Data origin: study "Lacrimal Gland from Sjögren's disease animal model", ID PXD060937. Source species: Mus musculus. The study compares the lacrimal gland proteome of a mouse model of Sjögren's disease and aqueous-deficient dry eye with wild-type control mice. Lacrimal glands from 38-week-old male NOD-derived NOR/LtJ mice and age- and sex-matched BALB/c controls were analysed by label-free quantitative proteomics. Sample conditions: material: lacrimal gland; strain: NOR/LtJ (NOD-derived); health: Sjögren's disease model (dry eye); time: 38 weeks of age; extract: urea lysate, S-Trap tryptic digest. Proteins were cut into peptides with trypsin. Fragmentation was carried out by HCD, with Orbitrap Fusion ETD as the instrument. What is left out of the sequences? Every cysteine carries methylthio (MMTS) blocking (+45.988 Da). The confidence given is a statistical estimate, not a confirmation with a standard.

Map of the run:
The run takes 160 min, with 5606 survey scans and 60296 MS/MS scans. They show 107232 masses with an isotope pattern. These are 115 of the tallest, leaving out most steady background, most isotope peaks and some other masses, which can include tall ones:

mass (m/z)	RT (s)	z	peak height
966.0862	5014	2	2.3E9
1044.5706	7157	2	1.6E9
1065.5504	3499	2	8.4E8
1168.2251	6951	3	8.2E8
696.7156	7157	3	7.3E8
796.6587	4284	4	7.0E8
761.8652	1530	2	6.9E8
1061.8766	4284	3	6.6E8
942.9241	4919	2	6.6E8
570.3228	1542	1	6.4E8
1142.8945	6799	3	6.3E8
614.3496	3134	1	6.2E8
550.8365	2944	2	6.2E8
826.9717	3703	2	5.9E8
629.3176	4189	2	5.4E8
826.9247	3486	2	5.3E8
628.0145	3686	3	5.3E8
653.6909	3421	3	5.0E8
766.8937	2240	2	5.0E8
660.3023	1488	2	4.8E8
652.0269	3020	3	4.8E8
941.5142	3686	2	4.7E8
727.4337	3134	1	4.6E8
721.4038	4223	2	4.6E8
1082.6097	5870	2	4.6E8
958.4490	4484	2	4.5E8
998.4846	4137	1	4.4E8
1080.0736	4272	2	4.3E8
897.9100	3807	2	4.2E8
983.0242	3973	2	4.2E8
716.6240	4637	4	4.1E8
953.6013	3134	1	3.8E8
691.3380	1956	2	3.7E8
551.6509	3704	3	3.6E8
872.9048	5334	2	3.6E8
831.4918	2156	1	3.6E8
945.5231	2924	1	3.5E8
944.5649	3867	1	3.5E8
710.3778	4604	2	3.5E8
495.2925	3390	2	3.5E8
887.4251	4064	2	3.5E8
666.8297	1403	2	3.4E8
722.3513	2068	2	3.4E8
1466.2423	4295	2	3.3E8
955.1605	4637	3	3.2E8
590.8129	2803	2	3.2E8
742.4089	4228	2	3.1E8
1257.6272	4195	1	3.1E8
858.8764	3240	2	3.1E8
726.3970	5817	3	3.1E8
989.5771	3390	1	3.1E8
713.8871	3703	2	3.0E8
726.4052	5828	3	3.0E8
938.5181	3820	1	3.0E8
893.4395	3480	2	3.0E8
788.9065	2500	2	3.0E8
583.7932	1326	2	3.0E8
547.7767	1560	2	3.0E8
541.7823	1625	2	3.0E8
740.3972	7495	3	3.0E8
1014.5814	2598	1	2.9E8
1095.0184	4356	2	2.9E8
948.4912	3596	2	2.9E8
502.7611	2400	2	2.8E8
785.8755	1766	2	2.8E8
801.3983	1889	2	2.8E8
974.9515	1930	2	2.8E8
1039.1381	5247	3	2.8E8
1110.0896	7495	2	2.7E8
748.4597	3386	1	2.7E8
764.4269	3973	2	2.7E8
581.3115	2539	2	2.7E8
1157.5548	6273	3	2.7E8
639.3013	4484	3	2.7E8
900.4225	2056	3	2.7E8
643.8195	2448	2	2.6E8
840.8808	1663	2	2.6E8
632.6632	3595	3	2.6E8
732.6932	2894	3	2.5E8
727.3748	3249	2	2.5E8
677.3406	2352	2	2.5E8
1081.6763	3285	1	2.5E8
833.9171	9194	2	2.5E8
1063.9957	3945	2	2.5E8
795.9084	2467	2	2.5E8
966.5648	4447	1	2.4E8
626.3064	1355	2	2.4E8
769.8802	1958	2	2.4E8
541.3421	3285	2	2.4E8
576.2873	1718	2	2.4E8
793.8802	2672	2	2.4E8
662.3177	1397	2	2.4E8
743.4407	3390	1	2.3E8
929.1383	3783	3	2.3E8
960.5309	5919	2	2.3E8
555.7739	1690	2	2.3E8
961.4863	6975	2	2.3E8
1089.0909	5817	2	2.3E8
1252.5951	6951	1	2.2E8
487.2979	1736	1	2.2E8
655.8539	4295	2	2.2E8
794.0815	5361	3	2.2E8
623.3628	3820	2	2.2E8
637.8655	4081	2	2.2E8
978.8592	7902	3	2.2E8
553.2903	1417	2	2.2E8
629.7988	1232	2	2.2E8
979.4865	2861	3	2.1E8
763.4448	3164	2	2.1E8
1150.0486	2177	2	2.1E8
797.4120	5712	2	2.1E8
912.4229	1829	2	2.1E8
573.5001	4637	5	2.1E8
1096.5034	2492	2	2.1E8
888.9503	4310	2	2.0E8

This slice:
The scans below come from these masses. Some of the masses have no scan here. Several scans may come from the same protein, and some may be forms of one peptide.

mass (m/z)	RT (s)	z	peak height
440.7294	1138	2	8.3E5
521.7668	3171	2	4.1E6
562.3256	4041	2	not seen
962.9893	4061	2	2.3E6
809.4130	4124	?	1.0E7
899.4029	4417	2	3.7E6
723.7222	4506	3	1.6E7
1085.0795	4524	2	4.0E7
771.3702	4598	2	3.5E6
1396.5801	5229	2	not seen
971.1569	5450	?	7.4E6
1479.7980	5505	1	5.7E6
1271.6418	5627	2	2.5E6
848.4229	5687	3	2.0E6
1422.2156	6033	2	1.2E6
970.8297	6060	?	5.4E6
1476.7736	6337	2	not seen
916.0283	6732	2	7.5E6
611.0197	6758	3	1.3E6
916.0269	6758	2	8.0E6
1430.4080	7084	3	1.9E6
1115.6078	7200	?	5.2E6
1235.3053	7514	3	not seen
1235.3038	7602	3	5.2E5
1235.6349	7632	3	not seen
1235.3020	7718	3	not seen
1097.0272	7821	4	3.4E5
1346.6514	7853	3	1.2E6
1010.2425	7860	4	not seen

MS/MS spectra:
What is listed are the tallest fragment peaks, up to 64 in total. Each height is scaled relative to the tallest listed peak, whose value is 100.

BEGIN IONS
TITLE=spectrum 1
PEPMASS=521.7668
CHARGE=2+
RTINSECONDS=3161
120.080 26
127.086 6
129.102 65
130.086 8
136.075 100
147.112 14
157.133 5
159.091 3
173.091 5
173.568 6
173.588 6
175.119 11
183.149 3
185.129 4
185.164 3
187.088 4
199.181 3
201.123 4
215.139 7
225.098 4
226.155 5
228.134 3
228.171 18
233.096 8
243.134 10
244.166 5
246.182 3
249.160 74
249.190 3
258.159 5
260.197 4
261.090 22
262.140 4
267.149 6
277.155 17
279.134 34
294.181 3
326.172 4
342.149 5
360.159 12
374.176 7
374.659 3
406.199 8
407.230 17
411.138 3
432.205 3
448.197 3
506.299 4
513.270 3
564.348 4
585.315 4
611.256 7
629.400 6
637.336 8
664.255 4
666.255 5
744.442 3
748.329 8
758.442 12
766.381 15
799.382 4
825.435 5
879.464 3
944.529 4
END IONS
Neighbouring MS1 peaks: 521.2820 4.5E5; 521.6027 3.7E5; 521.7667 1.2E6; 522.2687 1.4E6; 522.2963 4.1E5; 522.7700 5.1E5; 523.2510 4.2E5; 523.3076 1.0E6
Putative peptide: YLEMVKPY
Match confidence: 0.99
Protein: Secretoglobin, family 2A, member 2 (Scgb2a2, J3KMP9)
Peak labels:
* 136.08 = imm Y
* 215.14 = int(LE-CO)
* 226.16 = int(KP)
* 228.17 = int(VK)
* 233.10 = int(EM-CO)
* 243.13 = int(LE)
* 249.16 = a2+
* 261.09 = int(EM)
* 277.16 = b2+
* 279.13 = y2+
* 342.15 = int(EMV-H2O)
* 360.16 = int(EMV)
* 374.18 = int(LEM)
* 406.20 = b3+
* 407.23 = y3+
* 506.30 = y4+
* 637.34 = y5+
* 766.38 = y6+
* 879.46 = y7+

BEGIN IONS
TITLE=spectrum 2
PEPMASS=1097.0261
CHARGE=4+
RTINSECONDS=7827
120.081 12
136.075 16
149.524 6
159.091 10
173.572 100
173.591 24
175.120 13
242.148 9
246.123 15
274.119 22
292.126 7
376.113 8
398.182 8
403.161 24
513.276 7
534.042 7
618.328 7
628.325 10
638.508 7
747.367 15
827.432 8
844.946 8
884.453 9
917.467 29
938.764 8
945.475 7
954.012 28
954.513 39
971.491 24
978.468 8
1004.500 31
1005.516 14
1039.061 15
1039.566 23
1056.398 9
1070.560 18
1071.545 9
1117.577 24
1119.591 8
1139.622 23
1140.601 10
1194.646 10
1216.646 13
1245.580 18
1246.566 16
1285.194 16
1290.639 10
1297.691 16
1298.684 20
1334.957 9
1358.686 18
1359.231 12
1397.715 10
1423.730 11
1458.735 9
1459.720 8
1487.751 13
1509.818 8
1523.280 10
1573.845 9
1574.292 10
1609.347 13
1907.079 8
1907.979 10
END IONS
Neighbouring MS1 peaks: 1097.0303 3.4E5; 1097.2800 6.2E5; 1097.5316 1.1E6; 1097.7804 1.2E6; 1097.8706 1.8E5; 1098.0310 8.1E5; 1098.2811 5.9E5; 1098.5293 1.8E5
Putative peptide: SWEMFDEMIATAEEFYQSLGIPYHIVNIVSGSLNHAASK
Match confidence: 0.90
Protein: Serine--tRNA ligase, cytoplasmic (Sars1, P26638)
Peak labels:
* 120.08 = imm F
* 136.08 = imm Y
* 159.09 = imm W
* 246.12 = a2+
* 274.12 = b2+
* 398.18 = int(PYH)
* 403.16 = b3+
* 513.28 = y5+
* 827.43 = y8+
* 884.45 = y9+
* 954.01 = y18++
* 954.51 = y18++ isotope
* 971.49 = y10+
* 1039.06 = y20++
* 1039.57 = y20++ isotope
* 1056.40 = b8+
* 1070.56 = y11+
* 1194.65 = y23-NH3++
* 1297.69 = y13+
* 1298.68 = y13+ isotope
* 1509.82 = y15+

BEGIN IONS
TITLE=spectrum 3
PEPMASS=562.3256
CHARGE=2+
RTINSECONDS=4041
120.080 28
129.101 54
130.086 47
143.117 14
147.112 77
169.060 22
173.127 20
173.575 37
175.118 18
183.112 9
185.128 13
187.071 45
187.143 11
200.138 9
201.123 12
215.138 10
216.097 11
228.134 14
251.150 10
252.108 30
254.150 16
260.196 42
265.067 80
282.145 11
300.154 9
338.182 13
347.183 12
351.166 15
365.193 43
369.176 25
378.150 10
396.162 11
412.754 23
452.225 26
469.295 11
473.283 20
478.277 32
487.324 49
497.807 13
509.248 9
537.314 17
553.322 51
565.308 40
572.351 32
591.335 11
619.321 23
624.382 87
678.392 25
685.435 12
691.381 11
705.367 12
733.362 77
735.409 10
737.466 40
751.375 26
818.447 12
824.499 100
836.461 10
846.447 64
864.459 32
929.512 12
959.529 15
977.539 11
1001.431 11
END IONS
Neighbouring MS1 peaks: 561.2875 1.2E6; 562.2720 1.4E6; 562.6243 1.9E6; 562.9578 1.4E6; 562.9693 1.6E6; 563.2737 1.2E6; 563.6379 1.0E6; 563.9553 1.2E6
Putative peptide: EGLSLHNILK
Match confidence: 0.99
Protein: UDP-glucose:glycoprotein glucosyltransferase 1 (Uggt1, Q6P5E4)
Peak labels:
* 129.10 = y1-H2O+
* 130.09 = y1-NH3+
* 147.11 = y1+
* 169.06 = b2-H2O+
* 173.13 = int(LS-CO)
* 183.11 = int(LS-H2O)
* 187.07 = b2+
* 200.14 = int(NI-CO)
* 201.12 = int(LS)
* 228.13 = int(NI)
* 251.15 = int(LH)
* 252.11 = int(HN)
* 260.20 = y2+
* 282.15 = b3-H2O+
* 300.15 = b3+
* 338.18 = int(SLH)
* 365.19 = int(LHN)
* 369.18 = b4-H2O+
* 412.75 = y7++
* 452.23 = int(SLHN)
* 469.30 = y8++
* 478.28 = int(LHNI)
* 487.32 = y4+
* 497.81 = y9++
* 553.32 = precursor-H2O++
* 619.32 = b6-H2O+
* 624.38 = y5+
* 733.36 = b7-H2O+
* 737.47 = y6+
* 751.38 = b7+
* 824.50 = y7+
* 836.46 = a8+
* 846.45 = b8-H2O+
* 864.46 = b8+
* 959.53 = b9-H2O+
* 977.54 = b9+

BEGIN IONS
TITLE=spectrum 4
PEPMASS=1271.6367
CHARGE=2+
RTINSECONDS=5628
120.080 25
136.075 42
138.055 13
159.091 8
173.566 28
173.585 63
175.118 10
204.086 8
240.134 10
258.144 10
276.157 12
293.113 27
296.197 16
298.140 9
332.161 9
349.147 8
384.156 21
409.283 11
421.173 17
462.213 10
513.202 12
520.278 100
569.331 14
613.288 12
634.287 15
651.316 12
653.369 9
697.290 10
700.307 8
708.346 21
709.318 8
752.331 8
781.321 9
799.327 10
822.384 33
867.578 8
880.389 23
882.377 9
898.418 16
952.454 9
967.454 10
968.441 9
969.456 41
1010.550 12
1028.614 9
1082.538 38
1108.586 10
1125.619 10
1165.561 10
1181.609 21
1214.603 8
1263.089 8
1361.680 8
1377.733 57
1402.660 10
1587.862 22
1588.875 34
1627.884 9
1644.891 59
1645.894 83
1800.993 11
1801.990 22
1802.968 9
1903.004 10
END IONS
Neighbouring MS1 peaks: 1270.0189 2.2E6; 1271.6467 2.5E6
Putative peptide: GYYEQTGVGPLPVVLFNGMPFEK
Match confidence: 0.99
Protein: UDP-glucose:glycoprotein glucosyltransferase 1 (Uggt1, Q6P5E4)
Peak labels:
* 120.08 = imm F
* 136.08 = imm Y
* 258.14 = y2-H2O+
* 276.16 = y2+
* 293.11 = int(YE)
* 296.20 = int(PVV)
* 384.16 = b3+
* 409.28 = int(LPVV)
* 421.17 = int(YEQ)
* 513.20 = b4+
* 520.28 = y4+
* 634.29 = y5-NH3+
* 651.32 = y5+
* 708.35 = y6+
* 781.32 = b7-H2O+
* 799.33 = b7+
* 822.38 = y7+
* 880.39 = b8-H2O+
* 969.46 = y8+
* 1082.54 = y9+
* 1165.56 = b11+
* 1181.61 = y10+
* 1361.68 = b13+
* 1377.73 = y12+
* 1587.86 = y14+
* 1588.88 = y14+ isotope
* 1644.89 = y15+
* 1645.89 = y15+ isotope
* 1800.99 = y17+
* 1801.99 = y17+ isotope

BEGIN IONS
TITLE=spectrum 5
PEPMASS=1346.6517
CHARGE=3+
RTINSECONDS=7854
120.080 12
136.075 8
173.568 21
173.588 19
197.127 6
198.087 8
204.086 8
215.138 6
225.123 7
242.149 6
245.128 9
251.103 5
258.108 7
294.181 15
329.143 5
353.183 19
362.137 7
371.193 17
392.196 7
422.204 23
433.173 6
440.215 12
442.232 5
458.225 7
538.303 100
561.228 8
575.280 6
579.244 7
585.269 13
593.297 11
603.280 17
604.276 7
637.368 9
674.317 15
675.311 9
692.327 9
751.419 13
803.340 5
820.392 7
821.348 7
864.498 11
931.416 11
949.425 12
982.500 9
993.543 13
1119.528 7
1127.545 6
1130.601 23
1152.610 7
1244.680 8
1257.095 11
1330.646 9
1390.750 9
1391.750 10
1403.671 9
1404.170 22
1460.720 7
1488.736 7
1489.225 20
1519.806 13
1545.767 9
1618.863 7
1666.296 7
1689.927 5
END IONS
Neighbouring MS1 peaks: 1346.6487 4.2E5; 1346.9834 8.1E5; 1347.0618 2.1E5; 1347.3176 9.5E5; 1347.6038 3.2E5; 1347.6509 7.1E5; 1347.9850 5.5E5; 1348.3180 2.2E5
Putative peptide: ELQSYAQEIGIFFTASGMDEMAVEFLHELNVPFFK
Match confidence: 0.99
Protein: N-acetylneuraminate-9-phosphate synthase (Nans, Q99J77)
Peak labels:
* 120.08 = imm F
* 136.08 = imm Y
* 197.13 = int(VP)
* 215.14 = a2+
* 225.12 = b2-H2O+
* 242.15 = int(LQ)
* 245.13 = int(PF)
* 251.10 = int(SY)
* 258.11 = int(QE)
* 294.18 = y2+
* 353.18 = b3-H2O+
* 371.19 = b3+
* 392.20 = int(PFF)
* 440.22 = b4-H2O+
* 442.23 = int(AQEI)
* 458.23 = b4+
* 538.30 = y4+
* 603.28 = b5-H2O+
* 637.37 = y5+
* 674.32 = b6-H2O+
* 692.33 = b6+
* 751.42 = y6+
* 820.39 = b7+
* 864.50 = y7+
* 931.42 = b8-H2O+
* 949.43 = b8+
* 993.54 = y8+
* 1119.53 = b10+
* 1130.60 = y9+
* 1390.75 = y11+
* 1391.75 = y11+ isotope
* 1403.67 = y24++
* 1404.17 = y24++ isotope
* 1488.74 = y26++
* 1489.23 = y26++ isotope
* 1519.81 = y12+
* 1618.86 = y13+

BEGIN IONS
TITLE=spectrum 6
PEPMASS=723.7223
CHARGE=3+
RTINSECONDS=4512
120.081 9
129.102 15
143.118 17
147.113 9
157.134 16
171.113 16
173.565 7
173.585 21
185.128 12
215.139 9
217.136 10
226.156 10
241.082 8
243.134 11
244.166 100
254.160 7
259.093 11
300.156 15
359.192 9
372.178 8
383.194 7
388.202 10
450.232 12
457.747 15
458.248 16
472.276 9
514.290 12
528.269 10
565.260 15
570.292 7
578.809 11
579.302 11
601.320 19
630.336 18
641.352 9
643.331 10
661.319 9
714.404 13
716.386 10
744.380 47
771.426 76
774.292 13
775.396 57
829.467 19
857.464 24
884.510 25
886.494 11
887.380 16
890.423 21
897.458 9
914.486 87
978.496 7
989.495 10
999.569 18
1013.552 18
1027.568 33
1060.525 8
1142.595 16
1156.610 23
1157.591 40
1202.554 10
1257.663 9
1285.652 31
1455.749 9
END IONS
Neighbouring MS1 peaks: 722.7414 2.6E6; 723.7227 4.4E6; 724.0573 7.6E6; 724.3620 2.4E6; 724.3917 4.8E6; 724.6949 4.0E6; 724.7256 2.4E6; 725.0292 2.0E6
Putative peptide: RPFTQNLGLEELGIELDPK
Match confidence: 0.99
Protein: Dihydrolipoyl dehydrogenase, mitochondrial (Dld, O08749)
Peak labels:
* 120.08 = imm F
* 129.10 = y1-H2O+
* 143.12 = int(LG-CO)
* 147.11 = y1+
* 171.11 = int(LG)
* 215.14 = int(LE-CO)
* 226.16 = y2-H2O+
* 241.08 = int(EE-H2O)
* 243.13 = int(LE)
* 244.17 = y2+
* 254.16 = b2+
* 259.09 = int(EE)
* 300.16 = int(GLE)
* 359.19 = y3+
* 372.18 = int(LEE)
* 457.75 = b8++
* 458.25 = b8++ isotope
* 472.28 = y4+
* 514.29 = b9++
* 570.29 = b10-NH3++
* 578.81 = b10++
* 601.32 = y5+
* 630.34 = b5+
* 643.33 = b11++
* 714.40 = y6+
* 716.39 = a6+
* 744.38 = b6+
* 771.43 = y7+
* 829.47 = a7+
* 857.46 = b7+
* 884.51 = y8+
* 886.49 = a8+
* 897.46 = b8-NH3+
* 914.49 = b8+
* 999.57 = a9+
* 1013.55 = y9+
* 1027.57 = b9+
* 1142.60 = y10+
* 1156.61 = b10+
* 1257.66 = a11+
* 1285.65 = b11+
* 1455.75 = b13+

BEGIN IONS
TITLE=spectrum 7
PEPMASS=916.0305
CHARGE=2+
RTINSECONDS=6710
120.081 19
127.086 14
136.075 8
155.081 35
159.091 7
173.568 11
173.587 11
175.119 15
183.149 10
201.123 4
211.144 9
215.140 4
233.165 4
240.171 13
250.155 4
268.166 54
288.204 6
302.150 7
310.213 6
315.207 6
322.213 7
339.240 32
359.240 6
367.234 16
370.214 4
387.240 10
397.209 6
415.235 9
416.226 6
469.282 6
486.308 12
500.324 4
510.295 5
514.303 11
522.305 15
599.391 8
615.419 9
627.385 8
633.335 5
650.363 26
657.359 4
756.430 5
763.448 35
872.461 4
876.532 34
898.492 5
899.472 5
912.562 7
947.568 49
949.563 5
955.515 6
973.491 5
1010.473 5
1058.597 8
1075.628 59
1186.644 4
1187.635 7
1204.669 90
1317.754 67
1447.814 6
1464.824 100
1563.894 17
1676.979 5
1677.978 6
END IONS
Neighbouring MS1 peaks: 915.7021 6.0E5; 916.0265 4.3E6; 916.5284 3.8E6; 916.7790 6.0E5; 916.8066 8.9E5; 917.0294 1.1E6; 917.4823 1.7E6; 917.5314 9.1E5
Putative peptide: GPLVFLEQALIQYALR
Match confidence: 0.99
Protein: Serine--tRNA ligase, cytoplasmic (Sars1, P26638)
Peak labels:
* 120.08 = imm F
* 127.09 = a2+
* 136.08 = imm Y
* 155.08 = b2+
* 175.12 = y1+
* 183.15 = int(PL-CO)
* 211.14 = int(PL)
* 240.17 = a3+
* 250.16 = b3-H2O+
* 268.17 = b3+
* 288.20 = y2+
* 310.21 = int(PLV)
* 339.24 = a4+
* 359.24 = y3+
* 367.23 = b4+
* 486.31 = a5+
* 514.30 = b5+
* 522.31 = y4+
* 599.39 = a6+
* 627.39 = b6+
* 633.34 = y5-NH3+
* 650.36 = y5+
* 756.43 = b7+
* 763.45 = y6+
* 876.53 = y7+
* 947.57 = y8+
* 1058.60 = y9-NH3+
* 1075.63 = y9+
* 1187.64 = y10-NH3+
* 1204.67 = y10+
* 1317.75 = y11+
* 1464.82 = y12+
* 1563.89 = y13+
* 1676.98 = y14+
* 1677.98 = y14+ isotope

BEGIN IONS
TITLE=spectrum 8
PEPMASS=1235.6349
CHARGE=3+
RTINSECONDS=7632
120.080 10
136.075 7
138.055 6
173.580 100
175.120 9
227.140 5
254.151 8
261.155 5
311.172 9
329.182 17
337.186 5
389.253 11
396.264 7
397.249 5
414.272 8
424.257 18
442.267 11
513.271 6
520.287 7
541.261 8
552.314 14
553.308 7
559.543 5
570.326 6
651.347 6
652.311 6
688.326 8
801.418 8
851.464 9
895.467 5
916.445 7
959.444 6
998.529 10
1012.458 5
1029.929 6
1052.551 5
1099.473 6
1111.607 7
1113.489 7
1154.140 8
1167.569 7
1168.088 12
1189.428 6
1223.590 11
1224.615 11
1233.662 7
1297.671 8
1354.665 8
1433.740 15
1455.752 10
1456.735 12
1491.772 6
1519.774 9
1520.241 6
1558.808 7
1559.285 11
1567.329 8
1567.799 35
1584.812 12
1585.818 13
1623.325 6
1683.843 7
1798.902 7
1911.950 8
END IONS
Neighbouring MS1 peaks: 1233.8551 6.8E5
Putative peptide: GTIGLQPGDSALFIN[+0.9840]GLHIDLDTQDIFSLFDTLR selected as M+1
Match confidence: 0.90
Protein: UDP-glucose:glycoprotein glucosyltransferase 1 (Uggt1, Q6P5E4)
Peak labels:
* 120.08 = imm F
* 175.12 = y1+
* 254.15 = b3-H2O+
* 311.17 = b4-H2O+
* 329.18 = b4+
* 389.25 = y3+
* 414.27 = a5+
* 424.26 = b5-H2O+
* 442.27 = b5+
* 541.26 = int(PGDSAL)
* 552.31 = b6-H2O+
* 553.31 = b6-NH3+
* 570.33 = b6+
* 651.35 = y5+
* 851.46 = y7+
* 998.53 = y8+
* 1111.61 = y9+
* 1167.57 = y20++
* 1297.67 = y22++
* 1455.75 = y12+
* 1558.81 = y28-H2O++
* 1559.29 = y28-NH3++
* 1567.80 = y28++
* 1623.33 = y29-NH3++
* 1683.84 = y14+
* 1798.90 = y15+
* 1911.95 = y16+

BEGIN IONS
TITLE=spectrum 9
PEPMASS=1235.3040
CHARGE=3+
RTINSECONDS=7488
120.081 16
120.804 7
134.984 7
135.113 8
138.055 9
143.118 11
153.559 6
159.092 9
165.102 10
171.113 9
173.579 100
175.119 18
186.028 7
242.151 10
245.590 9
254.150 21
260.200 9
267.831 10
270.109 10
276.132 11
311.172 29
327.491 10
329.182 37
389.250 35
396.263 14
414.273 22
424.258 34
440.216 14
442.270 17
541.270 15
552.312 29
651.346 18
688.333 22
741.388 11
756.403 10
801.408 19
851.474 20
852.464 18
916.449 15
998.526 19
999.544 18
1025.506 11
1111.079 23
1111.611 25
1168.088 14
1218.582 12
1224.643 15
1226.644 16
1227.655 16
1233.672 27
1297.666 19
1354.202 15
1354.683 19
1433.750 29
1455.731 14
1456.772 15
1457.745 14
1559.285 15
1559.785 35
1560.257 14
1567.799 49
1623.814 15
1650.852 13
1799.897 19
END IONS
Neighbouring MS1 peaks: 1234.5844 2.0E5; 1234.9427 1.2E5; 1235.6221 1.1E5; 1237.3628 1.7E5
Putative peptide: not identified

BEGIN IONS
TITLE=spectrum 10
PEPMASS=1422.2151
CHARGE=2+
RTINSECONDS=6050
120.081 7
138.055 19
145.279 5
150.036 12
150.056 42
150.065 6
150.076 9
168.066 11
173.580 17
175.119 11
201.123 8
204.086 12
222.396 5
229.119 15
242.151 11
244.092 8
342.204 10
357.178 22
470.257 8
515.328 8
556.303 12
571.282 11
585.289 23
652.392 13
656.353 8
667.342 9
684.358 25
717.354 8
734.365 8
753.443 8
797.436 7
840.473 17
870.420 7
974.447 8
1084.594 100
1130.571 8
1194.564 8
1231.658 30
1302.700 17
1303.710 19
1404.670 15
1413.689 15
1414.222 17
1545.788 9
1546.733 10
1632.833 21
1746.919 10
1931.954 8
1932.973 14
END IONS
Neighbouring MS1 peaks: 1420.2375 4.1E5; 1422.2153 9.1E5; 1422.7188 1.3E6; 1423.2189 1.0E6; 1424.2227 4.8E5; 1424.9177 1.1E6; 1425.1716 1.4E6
Putative peptide: DILQDVLDADLSNEAFPFSTHQLVR
Match confidence: 0.99
Protein: Sarcosine dehydrogenase, mitochondrial (Sardh, Q99LB7)
Peak labels:
* 120.08 = imm F
* 175.12 = y1+
* 201.12 = a2+
* 229.12 = b2+
* 242.15 = int(LQ)
* 244.09 = int(QD)
* 342.20 = b3+
* 357.18 = int(LQD)
* 470.26 = b4+
* 515.33 = y4+
* 585.29 = b5+
* 652.39 = y5+
* 667.34 = b6-NH3+
* 684.36 = b6+
* 753.44 = y6+
* 797.44 = b7+
* 840.47 = y7+
* 1084.59 = y9+
* 1231.66 = y10+
* 1302.70 = y11+
* 1303.71 = y11+ isotope
* 1413.69 = precursor-NH3++
* 1545.79 = y13+
* 1632.83 = y14+
* 1931.95 = y17+
* 1932.97 = y17+ isotope

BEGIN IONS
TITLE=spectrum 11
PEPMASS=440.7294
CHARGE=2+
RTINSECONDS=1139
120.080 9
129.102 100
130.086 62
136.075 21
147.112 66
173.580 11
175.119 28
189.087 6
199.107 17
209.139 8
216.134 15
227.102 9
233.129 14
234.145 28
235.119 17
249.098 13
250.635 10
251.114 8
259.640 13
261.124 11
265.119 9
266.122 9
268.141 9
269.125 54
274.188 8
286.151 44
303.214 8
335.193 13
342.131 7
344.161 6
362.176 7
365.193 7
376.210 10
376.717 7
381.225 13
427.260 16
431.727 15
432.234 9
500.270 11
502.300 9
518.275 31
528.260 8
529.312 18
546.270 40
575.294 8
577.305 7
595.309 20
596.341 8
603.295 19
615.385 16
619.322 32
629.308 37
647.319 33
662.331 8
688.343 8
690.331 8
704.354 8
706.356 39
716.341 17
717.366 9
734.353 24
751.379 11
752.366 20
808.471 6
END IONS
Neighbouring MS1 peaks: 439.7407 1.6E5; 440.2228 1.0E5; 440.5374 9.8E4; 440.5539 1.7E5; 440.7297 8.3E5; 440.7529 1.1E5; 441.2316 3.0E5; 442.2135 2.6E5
Putative peptide: ERPYTSK
Match confidence: 0.98
Protein: N-acetylneuraminate-9-phosphate synthase (Nans, Q99J77)
Peak labels:
* 129.10 = y1-H2O+
* 130.09 = y1-NH3+
* 136.08 = imm Y
* 147.11 = y1+
* 189.09 = int(TS)
* 216.13 = y2-H2O+
* 233.13 = int(PY-CO)
* 234.15 = y2+
* 261.12 = int(PY)
* 265.12 = int(YT)
* 268.14 = b2-H2O+
* 269.13 = b2-NH3+
* 286.15 = b2+
* 335.19 = y3+
* 365.19 = b3-H2O+
* 376.21 = y6++
* 431.73 = precursor-H2O++
* 518.28 = a4+
* 528.26 = b4-H2O+
* 546.27 = b4+
* 577.31 = y5-H2O+
* 595.31 = y5+
* 619.32 = a5+
* 629.31 = b5-H2O+
* 647.32 = b5+
* 706.36 = a6+
* 716.34 = b6-H2O+
* 734.35 = b6+

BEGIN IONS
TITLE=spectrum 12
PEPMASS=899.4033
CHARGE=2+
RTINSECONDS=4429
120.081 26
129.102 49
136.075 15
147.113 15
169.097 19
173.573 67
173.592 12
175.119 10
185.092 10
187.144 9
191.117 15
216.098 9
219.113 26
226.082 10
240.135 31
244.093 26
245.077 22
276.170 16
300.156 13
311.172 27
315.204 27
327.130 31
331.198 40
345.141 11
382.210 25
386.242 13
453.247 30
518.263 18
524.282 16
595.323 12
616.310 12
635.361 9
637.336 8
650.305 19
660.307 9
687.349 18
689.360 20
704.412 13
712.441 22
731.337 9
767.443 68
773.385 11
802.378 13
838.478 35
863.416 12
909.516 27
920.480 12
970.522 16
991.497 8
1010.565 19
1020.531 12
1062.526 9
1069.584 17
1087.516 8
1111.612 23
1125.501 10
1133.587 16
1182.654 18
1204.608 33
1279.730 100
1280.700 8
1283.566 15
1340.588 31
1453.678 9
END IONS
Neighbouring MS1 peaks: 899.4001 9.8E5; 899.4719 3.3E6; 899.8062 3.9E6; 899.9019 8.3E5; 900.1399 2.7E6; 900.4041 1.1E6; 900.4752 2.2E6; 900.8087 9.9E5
Putative peptide: NETLGGTCLNVGCIPSK
Match confidence: 0.99
Protein: Dihydrolipoyl dehydrogenase, mitochondrial (Dld, O08749)
Peak labels:
* 129.10 = y1-H2O+
* 147.11 = y1+
* 216.10 = a2+
* 226.08 = b2-H2O+
* 244.09 = b2+
* 327.13 = b3-H2O+
* 331.20 = y3+
* 345.14 = b3+
* 650.31 = y6+
* 863.42 = y8+
* 1125.50 = y10+
* 1283.57 = y12+
* 1340.59 = y13+
* 1453.68 = y14+
Another precursor seems to contribute: AFLADPSAFAAAAPAAAATTAAPAAAAAPAK (3+), giving b2+ 219.11, y3+ 315.20, y4+ 386.24, b5+ 518.26, y9+ 767.44, b8+ 773.39, y10+ 838.48, y11+ 909.52, b10+ 991.50, y12+ 1010.57, b11+ 1062.53, y13+ 1111.61, y14+ 1182.65, b13+ 1204.61

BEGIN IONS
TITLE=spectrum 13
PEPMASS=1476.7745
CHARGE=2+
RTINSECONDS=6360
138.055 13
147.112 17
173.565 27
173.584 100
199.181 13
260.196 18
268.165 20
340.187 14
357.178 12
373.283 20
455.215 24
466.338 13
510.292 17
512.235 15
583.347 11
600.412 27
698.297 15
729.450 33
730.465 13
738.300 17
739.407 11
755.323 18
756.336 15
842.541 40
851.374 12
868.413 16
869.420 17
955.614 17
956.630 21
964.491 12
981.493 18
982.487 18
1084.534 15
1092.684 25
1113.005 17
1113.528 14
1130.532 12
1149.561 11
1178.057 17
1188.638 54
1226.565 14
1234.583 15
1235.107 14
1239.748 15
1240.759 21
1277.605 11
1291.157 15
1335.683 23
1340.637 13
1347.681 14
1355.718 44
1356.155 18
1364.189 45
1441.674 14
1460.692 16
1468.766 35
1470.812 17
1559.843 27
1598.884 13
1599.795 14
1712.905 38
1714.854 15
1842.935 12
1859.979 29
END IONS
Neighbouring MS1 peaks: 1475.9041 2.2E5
Putative peptide: IIGPLEDNELFNQDDFHLLENIILK
Match confidence: 0.90
Protein: UDP-glucose:glycoprotein glucosyltransferase 1 (Uggt1, Q6P5E4)
Peak labels:
* 147.11 = y1+
* 199.18 = a2+
* 260.20 = y2+
* 373.28 = y3+
* 600.41 = y5+
* 729.45 = y6+
* 842.54 = y7+
* 955.61 = y8+
* 981.49 = b9+
* 1092.68 = y9+
* 1239.75 = y10+
* 1240.76 = y10+ isotope

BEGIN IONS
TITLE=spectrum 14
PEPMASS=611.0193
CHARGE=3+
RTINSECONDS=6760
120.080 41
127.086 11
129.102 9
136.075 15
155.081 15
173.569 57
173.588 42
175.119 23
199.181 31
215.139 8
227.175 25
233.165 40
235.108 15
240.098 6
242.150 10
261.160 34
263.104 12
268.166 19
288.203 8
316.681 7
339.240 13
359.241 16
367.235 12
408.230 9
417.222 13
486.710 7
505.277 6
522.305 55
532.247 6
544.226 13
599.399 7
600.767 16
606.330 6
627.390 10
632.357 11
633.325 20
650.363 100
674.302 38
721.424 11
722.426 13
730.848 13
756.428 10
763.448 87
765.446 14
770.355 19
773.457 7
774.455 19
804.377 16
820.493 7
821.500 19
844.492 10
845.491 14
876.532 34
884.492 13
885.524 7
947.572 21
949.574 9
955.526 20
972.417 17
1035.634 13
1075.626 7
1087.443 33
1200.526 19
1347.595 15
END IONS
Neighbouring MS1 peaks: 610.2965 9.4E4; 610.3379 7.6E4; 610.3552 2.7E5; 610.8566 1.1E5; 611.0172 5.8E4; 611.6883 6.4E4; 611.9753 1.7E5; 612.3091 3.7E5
The same neutral mass as scan 7, at another charge. Shared peaks include scan 7's y2+, y3+, y4+, y5+, y6+, y7+, y8+ and y9+.
Putative peptide: GPLVFLEQALIQYALR
Match confidence: 0.99
Protein: Serine--tRNA ligase, cytoplasmic (Sars1, P26638)
Peak labels:
* 120.08 = imm F
* 127.09 = a2+
* 136.08 = imm Y
* 155.08 = b2+
* 175.12 = y1+
* 233.17 = int(FL-CO)
* 235.11 = int(YA)
* 242.15 = int(IQ)
* 261.16 = int(FL)
* 268.17 = b3+
* 288.20 = y2+
* 339.24 = a4+
* 359.24 = y3+
* 367.24 = b4+
* 505.28 = y4-NH3+
* 522.31 = y4+
* 627.39 = b6+
* 650.36 = y5+
* 756.43 = b7+
* 763.45 = y6+
* 876.53 = y7+
* 884.49 = b8+
* 947.57 = y8+
* 955.53 = b9+
* 1075.63 = y9+
Another precursor seems to contribute: ILFIFIDSDHTDNQR (3+), giving b2+ 227.18, y3+ 417.22, y4+ 532.25, y6+ 770.36, y8+ 972.42, y9+ 1087.44, y10+ 1200.53, y11+ 1347.60

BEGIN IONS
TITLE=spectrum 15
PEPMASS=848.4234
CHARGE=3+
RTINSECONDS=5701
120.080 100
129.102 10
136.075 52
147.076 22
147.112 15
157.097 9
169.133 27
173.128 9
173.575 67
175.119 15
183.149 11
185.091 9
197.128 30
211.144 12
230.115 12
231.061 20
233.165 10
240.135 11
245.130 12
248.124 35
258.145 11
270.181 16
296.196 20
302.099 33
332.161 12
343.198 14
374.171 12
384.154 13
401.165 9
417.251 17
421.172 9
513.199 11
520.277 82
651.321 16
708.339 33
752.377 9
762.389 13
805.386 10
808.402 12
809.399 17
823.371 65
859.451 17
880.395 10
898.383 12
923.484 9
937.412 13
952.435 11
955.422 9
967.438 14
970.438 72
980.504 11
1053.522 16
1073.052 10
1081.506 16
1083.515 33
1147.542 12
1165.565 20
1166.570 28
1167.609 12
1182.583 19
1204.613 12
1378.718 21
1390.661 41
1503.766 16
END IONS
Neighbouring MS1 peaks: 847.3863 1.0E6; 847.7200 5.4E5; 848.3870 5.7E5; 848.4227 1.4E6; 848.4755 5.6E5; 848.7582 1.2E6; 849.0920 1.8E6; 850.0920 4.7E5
Relative to scan 4, the neutral mass is about 0.99 Da heavier. The peaks in common include scan 4's b3+, b4+, b11+, y4+, y5+ and y6+. Shifted by that mass: that scan's y7+ to 823.37, y8+ to 970.44, y9+ to 1083.52, y10+ to 1182.58, y12+ to 1378.72.
Putative peptide: GYYEQTGVGPLPVVLFN[+0.9840]GMPFEK
Match confidence: 0.99
Protein: UDP-glucose:glycoprotein glucosyltransferase 1 (Uggt1, Q6P5E4)
Peak labels:
* 120.08 = imm F
* 129.10 = y1-H2O+
* 136.08 = imm Y
* 147.11 = y1+
* 157.10 = int(GV)
* 169.13 = int(PV-CO)
* 183.15 = int(PL-CO)
* 197.13 = int(PV)
* 211.14 = int(PL)
* 230.12 = int(QT)
* 245.13 = int(PF)
* 258.15 = y2-H2O+
* 296.20 = int(PVV)
* 374.17 = int(PFE)
* 384.15 = b3+
* 421.17 = int(YEQ)
* 513.20 = b4+
* 520.28 = y4+
* 651.32 = y5+
* 708.34 = y6+
* 823.37 = y7+
* 880.40 = b8-H2O+
* 898.38 = b8+
* 937.41 = b9-H2O+
* 952.44 = y8-H2O+
* 955.42 = b9+
* 970.44 = y8+
* 1083.52 = y9+
* 1147.54 = b11-H2O+
* 1165.57 = b11+
* 1166.57 = b11+ isotope
* 1182.58 = y10+
* 1378.72 = y12+

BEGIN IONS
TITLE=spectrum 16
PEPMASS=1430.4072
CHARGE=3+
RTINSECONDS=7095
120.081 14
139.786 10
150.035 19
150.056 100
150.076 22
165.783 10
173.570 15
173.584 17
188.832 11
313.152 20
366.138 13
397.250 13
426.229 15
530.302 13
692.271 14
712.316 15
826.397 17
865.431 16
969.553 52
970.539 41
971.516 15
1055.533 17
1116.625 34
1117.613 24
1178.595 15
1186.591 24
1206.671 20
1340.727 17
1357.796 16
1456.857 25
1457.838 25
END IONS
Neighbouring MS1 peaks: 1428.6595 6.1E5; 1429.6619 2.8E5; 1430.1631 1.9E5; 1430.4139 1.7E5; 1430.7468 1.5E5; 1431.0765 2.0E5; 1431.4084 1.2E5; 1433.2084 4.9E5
Putative peptide: TGSESTEPPSSVDELTFIPSQPFLTALVQIFPALYQHIK selected as M+1
Match confidence: 0.50
Could also be: TGSESTEPPSSVDELTFIPSQPFLTALVQ[+0.9840]IFPALYQHIK (0.05)
The 1 Da shift has two readings: isotope or deamidation.
Protein: Protein MON2 homolog (Mon2, Q80TL7), if the peptide is right
Peak labels for the first candidate:
* 120.08 = imm F
* 313.15 = int(PSQ)
* 397.25 = y3+
* 530.30 = int(PFLTA)
* 692.27 = b7+
* 969.55 = y8+
* 1116.63 = y9+
* 1340.73 = y11-NH3+
* 1456.86 = y12+

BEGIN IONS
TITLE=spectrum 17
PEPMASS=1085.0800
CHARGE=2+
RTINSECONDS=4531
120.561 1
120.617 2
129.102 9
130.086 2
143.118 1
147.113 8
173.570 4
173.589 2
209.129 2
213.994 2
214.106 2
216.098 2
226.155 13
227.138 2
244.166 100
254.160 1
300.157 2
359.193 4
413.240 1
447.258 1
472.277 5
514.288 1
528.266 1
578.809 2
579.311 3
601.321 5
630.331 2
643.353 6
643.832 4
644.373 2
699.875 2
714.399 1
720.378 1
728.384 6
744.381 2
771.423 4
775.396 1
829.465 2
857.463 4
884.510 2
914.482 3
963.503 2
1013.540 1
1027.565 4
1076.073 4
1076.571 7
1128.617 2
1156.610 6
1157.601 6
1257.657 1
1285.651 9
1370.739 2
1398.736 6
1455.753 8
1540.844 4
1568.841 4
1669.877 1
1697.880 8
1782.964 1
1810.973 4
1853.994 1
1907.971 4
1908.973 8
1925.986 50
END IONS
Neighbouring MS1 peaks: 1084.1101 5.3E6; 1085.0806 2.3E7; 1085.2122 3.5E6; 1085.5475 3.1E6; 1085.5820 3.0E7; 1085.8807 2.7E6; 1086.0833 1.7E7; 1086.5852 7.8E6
The same neutral mass as scan 6, in a different charge state and at about the same time. Shared peaks include that scan's y2+, y3+, y4+, y5+, y6+, y7+, y8+ and y9+.
Putative peptide: RPFTQNLGLEELGIELDPK
Match confidence: 0.99
Protein: Dihydrolipoyl dehydrogenase, mitochondrial (Dld, O08749)
Peak labels:
* 129.10 = y1-H2O+
* 130.09 = y1-NH3+
* 147.11 = y1+
* 226.16 = y2-H2O+
* 227.14 = y2-NH3+
* 244.17 = y2+
* 254.16 = b2+
* 300.16 = int(GLE)
* 359.19 = y3+
* 413.24 = int(LGLE)
* 472.28 = y4+
* 514.29 = b9++
* 578.81 = b10++
* 579.31 = b10++ isotope
* 601.32 = y5+
* 630.33 = b5+
* 699.88 = b12++
* 714.40 = y6+
* 728.38 = b13++
* 744.38 = b6+
* 771.42 = y7+
* 829.47 = a7+
* 857.46 = b7+
* 884.51 = y8+
* 914.48 = b8+
* 963.50 = b17++
* 1013.54 = y9+
* 1027.57 = b9+
* 1076.07 = precursor-H2O++
* 1076.57 = precursor-NH3++
* 1128.62 = a10+
* 1156.61 = b10+
* 1257.66 = a11+
* 1285.65 = b11+
* 1370.74 = a12+
* 1398.74 = b12+
* 1455.75 = b13+
* 1540.84 = a14+
* 1568.84 = b14+
* 1697.88 = b15+
* 1782.96 = a16+
* 1810.97 = b16+
* 1907.97 = b17-H2O+
* 1908.97 = b17-NH3+
* 1925.99 = b17+

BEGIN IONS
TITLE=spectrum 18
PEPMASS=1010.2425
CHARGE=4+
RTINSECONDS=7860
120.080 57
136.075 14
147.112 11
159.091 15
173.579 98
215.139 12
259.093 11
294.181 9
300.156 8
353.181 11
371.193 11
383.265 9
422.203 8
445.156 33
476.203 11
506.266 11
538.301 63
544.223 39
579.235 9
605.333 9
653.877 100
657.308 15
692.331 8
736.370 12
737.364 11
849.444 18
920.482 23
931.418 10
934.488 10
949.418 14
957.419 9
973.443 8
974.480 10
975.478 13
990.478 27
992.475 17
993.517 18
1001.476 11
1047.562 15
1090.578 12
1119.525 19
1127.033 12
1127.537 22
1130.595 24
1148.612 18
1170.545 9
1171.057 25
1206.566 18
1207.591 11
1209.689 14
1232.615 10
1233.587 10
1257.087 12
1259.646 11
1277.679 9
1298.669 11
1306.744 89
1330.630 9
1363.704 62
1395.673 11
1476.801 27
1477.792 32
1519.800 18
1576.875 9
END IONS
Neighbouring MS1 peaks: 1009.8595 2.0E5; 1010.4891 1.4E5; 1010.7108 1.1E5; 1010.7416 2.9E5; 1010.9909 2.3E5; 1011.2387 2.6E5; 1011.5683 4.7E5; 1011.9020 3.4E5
Same neutral mass as scan 5, at another charge and at about the same time. Recurring here: scan 5's b3+, b6+, b8+, b10+, y2+, y4+, y9+ and y12+.
Putative peptide: ELQSYAQEIGIFFTASGMDEMAVEFLHELNVPFFK
Match confidence: 0.90
Protein: N-acetylneuraminate-9-phosphate synthase (Nans, Q99J77)
Peak labels:
* 120.08 = imm F
* 136.08 = imm Y
* 147.11 = y1+
* 215.14 = a2+
* 294.18 = y2+
* 300.16 = int(EIG)
* 353.18 = b3-H2O+
* 371.19 = b3+
* 538.30 = y4+
* 692.33 = b6+
* 931.42 = b8-H2O+
* 949.42 = b8+
* 975.48 = y16++
* 1119.53 = b10+
* 1127.03 = y19++
* 1127.54 = y19++ isotope
* 1130.60 = y9+
* 1170.55 = y20++
* 1171.06 = y20++ isotope
* 1232.62 = b11+
* 1519.80 = y12+
Another precursor seems to contribute: DAEEVISQTIDTIVDMIK (2+), giving b4+ 445.16, b5+ 544.22, y5+ 605.33, b6+ 657.31, y8+ 934.49, b9+ 973.44, y10+ 1148.61, y12+ 1363.70, y13+ 1476.80

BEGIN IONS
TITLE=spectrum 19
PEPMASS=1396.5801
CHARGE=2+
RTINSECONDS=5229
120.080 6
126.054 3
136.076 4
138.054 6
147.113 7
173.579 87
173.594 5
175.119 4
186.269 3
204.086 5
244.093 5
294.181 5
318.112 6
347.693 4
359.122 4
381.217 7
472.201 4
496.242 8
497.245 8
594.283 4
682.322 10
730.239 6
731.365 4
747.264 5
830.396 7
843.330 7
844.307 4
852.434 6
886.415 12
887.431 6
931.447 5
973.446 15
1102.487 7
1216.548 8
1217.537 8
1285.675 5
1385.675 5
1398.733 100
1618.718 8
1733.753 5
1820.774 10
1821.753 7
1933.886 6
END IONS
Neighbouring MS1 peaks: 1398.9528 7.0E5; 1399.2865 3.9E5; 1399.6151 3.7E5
Putative peptide: ADMANEDLLSDGTNENESGFWDSFK
Match confidence: 0.90
Protein: UDP-glucose:glycoprotein glucosyltransferase 1 (Uggt1, Q6P5E4)
Peak labels:
* 120.08 = imm F
* 147.11 = y1+
* 294.18 = y2+
* 318.11 = b3+
* 359.12 = int(NED)
* 381.22 = y3+
* 496.24 = y4+
* 682.32 = y5+
* 730.24 = b7-NH3+
* 747.26 = b7+
* 843.33 = b8-NH3+
* 886.42 = y7+
* 973.45 = b9+
* 1102.49 = y9+
* 1216.55 = y10+

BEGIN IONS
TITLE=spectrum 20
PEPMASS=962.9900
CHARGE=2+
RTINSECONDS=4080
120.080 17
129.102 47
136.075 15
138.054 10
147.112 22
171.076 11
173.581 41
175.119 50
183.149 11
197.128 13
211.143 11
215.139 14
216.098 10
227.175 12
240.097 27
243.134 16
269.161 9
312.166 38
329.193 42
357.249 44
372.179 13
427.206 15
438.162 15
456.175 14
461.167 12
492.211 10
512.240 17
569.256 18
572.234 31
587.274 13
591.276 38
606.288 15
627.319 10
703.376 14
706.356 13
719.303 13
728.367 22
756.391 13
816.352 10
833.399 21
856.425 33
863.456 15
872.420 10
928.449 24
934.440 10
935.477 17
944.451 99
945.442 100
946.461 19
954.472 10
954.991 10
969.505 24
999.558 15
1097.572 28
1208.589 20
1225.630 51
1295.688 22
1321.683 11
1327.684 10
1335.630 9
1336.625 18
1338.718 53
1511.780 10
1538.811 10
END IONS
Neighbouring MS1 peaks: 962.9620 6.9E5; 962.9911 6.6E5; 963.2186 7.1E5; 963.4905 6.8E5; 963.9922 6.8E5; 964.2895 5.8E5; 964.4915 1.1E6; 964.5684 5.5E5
Putative peptide: EQESIIQQLQTSLHDR
Match confidence: 0.99
Protein: Myomegalin (Pde4dip, Q80YT7)
Peak labels:
* 175.12 = y1+
* 240.10 = b2-H2O+
* 427.21 = y3+
* 456.18 = b4-H2O+
* 569.26 = b5-H2O+
* 587.27 = b5+
* 627.32 = y5+
* 728.37 = y6+
* 856.43 = y7+
* 954.47 = precursor-NH3++
* 969.51 = y8+
* 1097.57 = y9+
* 1208.59 = y10-NH3+
* 1225.63 = y10+
* 1321.68 = y11-NH3+
* 1338.72 = y11+
* 1538.81 = y13+

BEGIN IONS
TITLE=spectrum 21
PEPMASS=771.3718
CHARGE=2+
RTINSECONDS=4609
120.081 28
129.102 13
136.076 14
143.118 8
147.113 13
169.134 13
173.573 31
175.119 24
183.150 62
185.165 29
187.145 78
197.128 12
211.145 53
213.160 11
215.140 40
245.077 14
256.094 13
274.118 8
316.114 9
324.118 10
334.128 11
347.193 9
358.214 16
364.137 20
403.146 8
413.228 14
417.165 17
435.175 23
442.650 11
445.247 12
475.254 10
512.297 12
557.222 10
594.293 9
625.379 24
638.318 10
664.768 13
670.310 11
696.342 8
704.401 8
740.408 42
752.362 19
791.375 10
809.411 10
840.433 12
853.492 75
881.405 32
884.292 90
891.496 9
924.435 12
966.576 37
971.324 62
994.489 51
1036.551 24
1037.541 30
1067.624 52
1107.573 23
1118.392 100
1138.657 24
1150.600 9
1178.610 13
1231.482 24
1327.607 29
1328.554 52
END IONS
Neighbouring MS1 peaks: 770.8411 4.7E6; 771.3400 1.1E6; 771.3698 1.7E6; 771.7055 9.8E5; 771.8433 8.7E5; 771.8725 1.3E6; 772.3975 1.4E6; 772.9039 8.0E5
Putative peptide: TICAILENYQAEK
Match confidence: 0.99
Protein: Serine--tRNA ligase, cytoplasmic (Sars1, P26638)
Peak labels:
* 129.10 = y1-H2O+
* 136.08 = imm Y
* 147.11 = y1+
* 187.15 = a2+
* 197.13 = b2-H2O+
* 215.14 = b2+
* 334.13 = int(ICA)
* 347.19 = y3+
* 364.14 = b3+
* 417.17 = b4-H2O+
* 435.18 = b4+
* 475.25 = y4+
* 638.32 = y5+
* 752.36 = y6+
* 881.41 = y7+
* 994.49 = y8+
* 1107.57 = y9+
* 1178.61 = y10+
* 1327.61 = y11+
Another precursor seems to contribute: VIPLFSPQCGECR (2+), giving y1+ 175.12, b2+ 213.16, y2+ 324.12, y7+ 884.29, y8+ 971.32, y9+ 1118.39, y10+ 1231.48

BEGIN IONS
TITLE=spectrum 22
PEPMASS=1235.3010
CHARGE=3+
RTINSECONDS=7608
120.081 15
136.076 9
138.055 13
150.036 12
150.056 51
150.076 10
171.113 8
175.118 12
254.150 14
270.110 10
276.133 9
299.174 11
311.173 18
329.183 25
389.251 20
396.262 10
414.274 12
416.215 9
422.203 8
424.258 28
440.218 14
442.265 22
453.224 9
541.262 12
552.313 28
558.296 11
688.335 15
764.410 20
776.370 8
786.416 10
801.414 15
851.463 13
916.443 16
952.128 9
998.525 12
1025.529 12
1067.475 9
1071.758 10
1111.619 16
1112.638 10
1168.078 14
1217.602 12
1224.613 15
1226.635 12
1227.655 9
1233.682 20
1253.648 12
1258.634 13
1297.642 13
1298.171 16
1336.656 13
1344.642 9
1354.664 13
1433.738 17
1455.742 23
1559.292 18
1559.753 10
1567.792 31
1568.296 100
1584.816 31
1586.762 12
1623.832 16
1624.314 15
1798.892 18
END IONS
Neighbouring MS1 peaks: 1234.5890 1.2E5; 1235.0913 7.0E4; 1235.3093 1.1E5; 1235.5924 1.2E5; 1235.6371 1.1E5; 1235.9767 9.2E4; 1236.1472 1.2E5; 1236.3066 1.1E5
Putative peptide: GTIGLQPGDSALFIN[+0.9840]GLHIDLDTQDIFSLFDTLR
Match confidence: 0.90
Protein: UDP-glucose:glycoprotein glucosyltransferase 1 (Uggt1, Q6P5E4)
Peak labels:
* 120.08 = imm F
* 175.12 = y1+
* 254.15 = b3-H2O+
* 270.11 = int(PGD)
* 311.17 = b4-H2O+
* 329.18 = b4+
* 389.25 = y3+
* 414.27 = a5+
* 424.26 = b5-H2O+
* 442.27 = b5+
* 541.26 = int(PGDSAL)
* 552.31 = b6-H2O+
* 851.46 = y7+
* 998.53 = y8+
* 1111.62 = y9+
* 1226.64 = y10+
* 1297.64 = y22++
* 1455.74 = y12+
* 1559.29 = y28-NH3++
* 1567.79 = y28++
* 1568.30 = y28++ isotope
* 1798.89 = y15+

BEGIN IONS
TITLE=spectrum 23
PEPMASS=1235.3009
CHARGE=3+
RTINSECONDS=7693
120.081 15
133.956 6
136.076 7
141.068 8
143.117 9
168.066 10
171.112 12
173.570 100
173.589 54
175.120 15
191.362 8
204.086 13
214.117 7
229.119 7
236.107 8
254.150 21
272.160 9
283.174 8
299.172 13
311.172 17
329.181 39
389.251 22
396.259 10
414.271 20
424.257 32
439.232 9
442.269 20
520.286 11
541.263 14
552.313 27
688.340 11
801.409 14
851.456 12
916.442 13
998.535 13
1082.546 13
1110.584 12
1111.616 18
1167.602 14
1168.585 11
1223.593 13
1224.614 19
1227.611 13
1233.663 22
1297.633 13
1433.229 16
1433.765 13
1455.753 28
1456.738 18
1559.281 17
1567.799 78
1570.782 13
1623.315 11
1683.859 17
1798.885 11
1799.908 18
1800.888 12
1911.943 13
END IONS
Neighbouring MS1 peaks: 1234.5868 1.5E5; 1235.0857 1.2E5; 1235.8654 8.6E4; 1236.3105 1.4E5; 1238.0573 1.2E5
Same precursor as scan 22. Shared peaks include that scan's y1+, y3+, y7+, y8+, y9+, y12+, y15+ and y28++.
Putative peptide: GTIGLQPGDSALFIN[+0.9840]GLHIDLDTQDIFSLFDTLR
Match confidence: 0.90
Protein: UDP-glucose:glycoprotein glucosyltransferase 1 (Uggt1, Q6P5E4)
Peak labels:
* 120.08 = imm F
* 141.07 = b2-H2O+
* 143.12 = int(IG-CO)
* 171.11 = int(IG)
* 175.12 = y1+
* 229.12 = int(IN[+0.9840])
* 254.15 = b3-H2O+
* 272.16 = b3+
* 299.17 = int(GLQ)
* 311.17 = b4-H2O+
* 329.18 = b4+
* 389.25 = y3+
* 414.27 = a5+
* 424.26 = b5-H2O+
* 442.27 = b5+
* 541.26 = int(PGDSAL)
* 552.31 = b6-H2O+
* 851.46 = y7+
* 998.54 = y8+
* 1110.58 = b12+
* 1111.62 = y9+
* 1167.60 = y20++
* 1433.23 = y25++
* 1455.75 = y12+
* 1559.28 = y28-NH3++
* 1567.80 = y28++
* 1570.78 = y13+
* 1623.32 = y29-NH3++
* 1683.86 = y14+
* 1798.89 = y15+
* 1911.94 = y16+

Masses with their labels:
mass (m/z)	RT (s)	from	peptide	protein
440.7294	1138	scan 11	ERPYTSK	Nans
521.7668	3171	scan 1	YLEMVKPY	Scgb2a2
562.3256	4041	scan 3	EGLSLHNILK	Uggt1
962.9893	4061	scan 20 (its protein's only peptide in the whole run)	EQESIIQQLQTSLHDR	Pde4dip (rests on one peptide)
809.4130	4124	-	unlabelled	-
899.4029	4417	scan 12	NETLGGTCLNVGCIPSK	Dld
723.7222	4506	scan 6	RPFTQNLGLEELGIELDPK	Dld
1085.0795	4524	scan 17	RPFTQNLGLEELGIELDPK	Dld
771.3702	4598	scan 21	TICAILENYQAEK	Sars1
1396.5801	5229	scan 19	ADMANEDLLSDGTNENESGFWDSFK	Uggt1
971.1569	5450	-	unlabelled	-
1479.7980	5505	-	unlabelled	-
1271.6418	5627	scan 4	GYYEQTGVGPLPVVLFNGMPFEK	Uggt1
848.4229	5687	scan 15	GYYEQTGVGPLPVVLFN[+0.9840]GMPFEK	Uggt1
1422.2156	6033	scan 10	DILQDVLDADLSNEAFPFSTHQLVR	Sardh
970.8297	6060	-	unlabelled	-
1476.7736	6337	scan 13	IIGPLEDNELFNQDDFHLLENIILK	Uggt1
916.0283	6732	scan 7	GPLVFLEQALIQYALR	Sars1
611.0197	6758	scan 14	GPLVFLEQALIQYALR	Sars1
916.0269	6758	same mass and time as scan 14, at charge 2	GPLVFLEQALIQYALR	Sars1
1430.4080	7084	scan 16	TGSESTEPPSSVDELTFIPSQPFLTALVQIFPALYQHIK selected as M+1 (only a guess)	Mon2, if the peptide is right
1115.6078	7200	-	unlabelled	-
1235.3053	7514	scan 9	unlabelled	-
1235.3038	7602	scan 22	GTIGLQPGDSALFIN[+0.9840]GLHIDLDTQDIFSLFDTLR	Uggt1
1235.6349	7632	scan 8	GTIGLQPGDSALFIN[+0.9840]GLHIDLDTQDIFSLFDTLR selected as M+1	Uggt1
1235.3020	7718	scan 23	GTIGLQPGDSALFIN[+0.9840]GLHIDLDTQDIFSLFDTLR	Uggt1
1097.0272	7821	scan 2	SWEMFDEMIATAEEFYQSLGIPYHIVNIVSGSLNHAASK	Sars1
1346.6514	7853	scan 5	ELQSYAQEIGIFFTASGMDEMAVEFLHELNVPFFK	Nans
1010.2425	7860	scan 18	ELQSYAQEIGIFFTASGMDEMAVEFLHELNVPFFK	Nans

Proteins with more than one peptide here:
- Scans 2, 7, 14 and 21: 3 peptides of Serine--tRNA ligase, cytoplasmic (Sars1, P26638). These scans cover residues 198-213, 337-375 and 436-448 of its 512 residues.
- Scans 3, 4, 8, 13, 15, 19, 22 and 23: 5 peptides of UDP-glucose:glycoprotein glucosyltransferase 1 (Uggt1, Q6P5E4). These scans cover residues 382-415, 430-439, 621-643, 899-923 and 1213-1237 of its 1551 residues.
- Scans 5, 11 and 18: 2 peptides of N-acetylneuraminate-9-phosphate synthase (Nans, Q99J77). These scans cover residues 68-74 and 97-131 of its 359 residues.
- Scans 6, 12 and 17: 2 peptides of Dihydrolipoyl dehydrogenase, mitochondrial (Dld, O08749). These scans cover residues 73-89 and 316-334 of its 509 residues.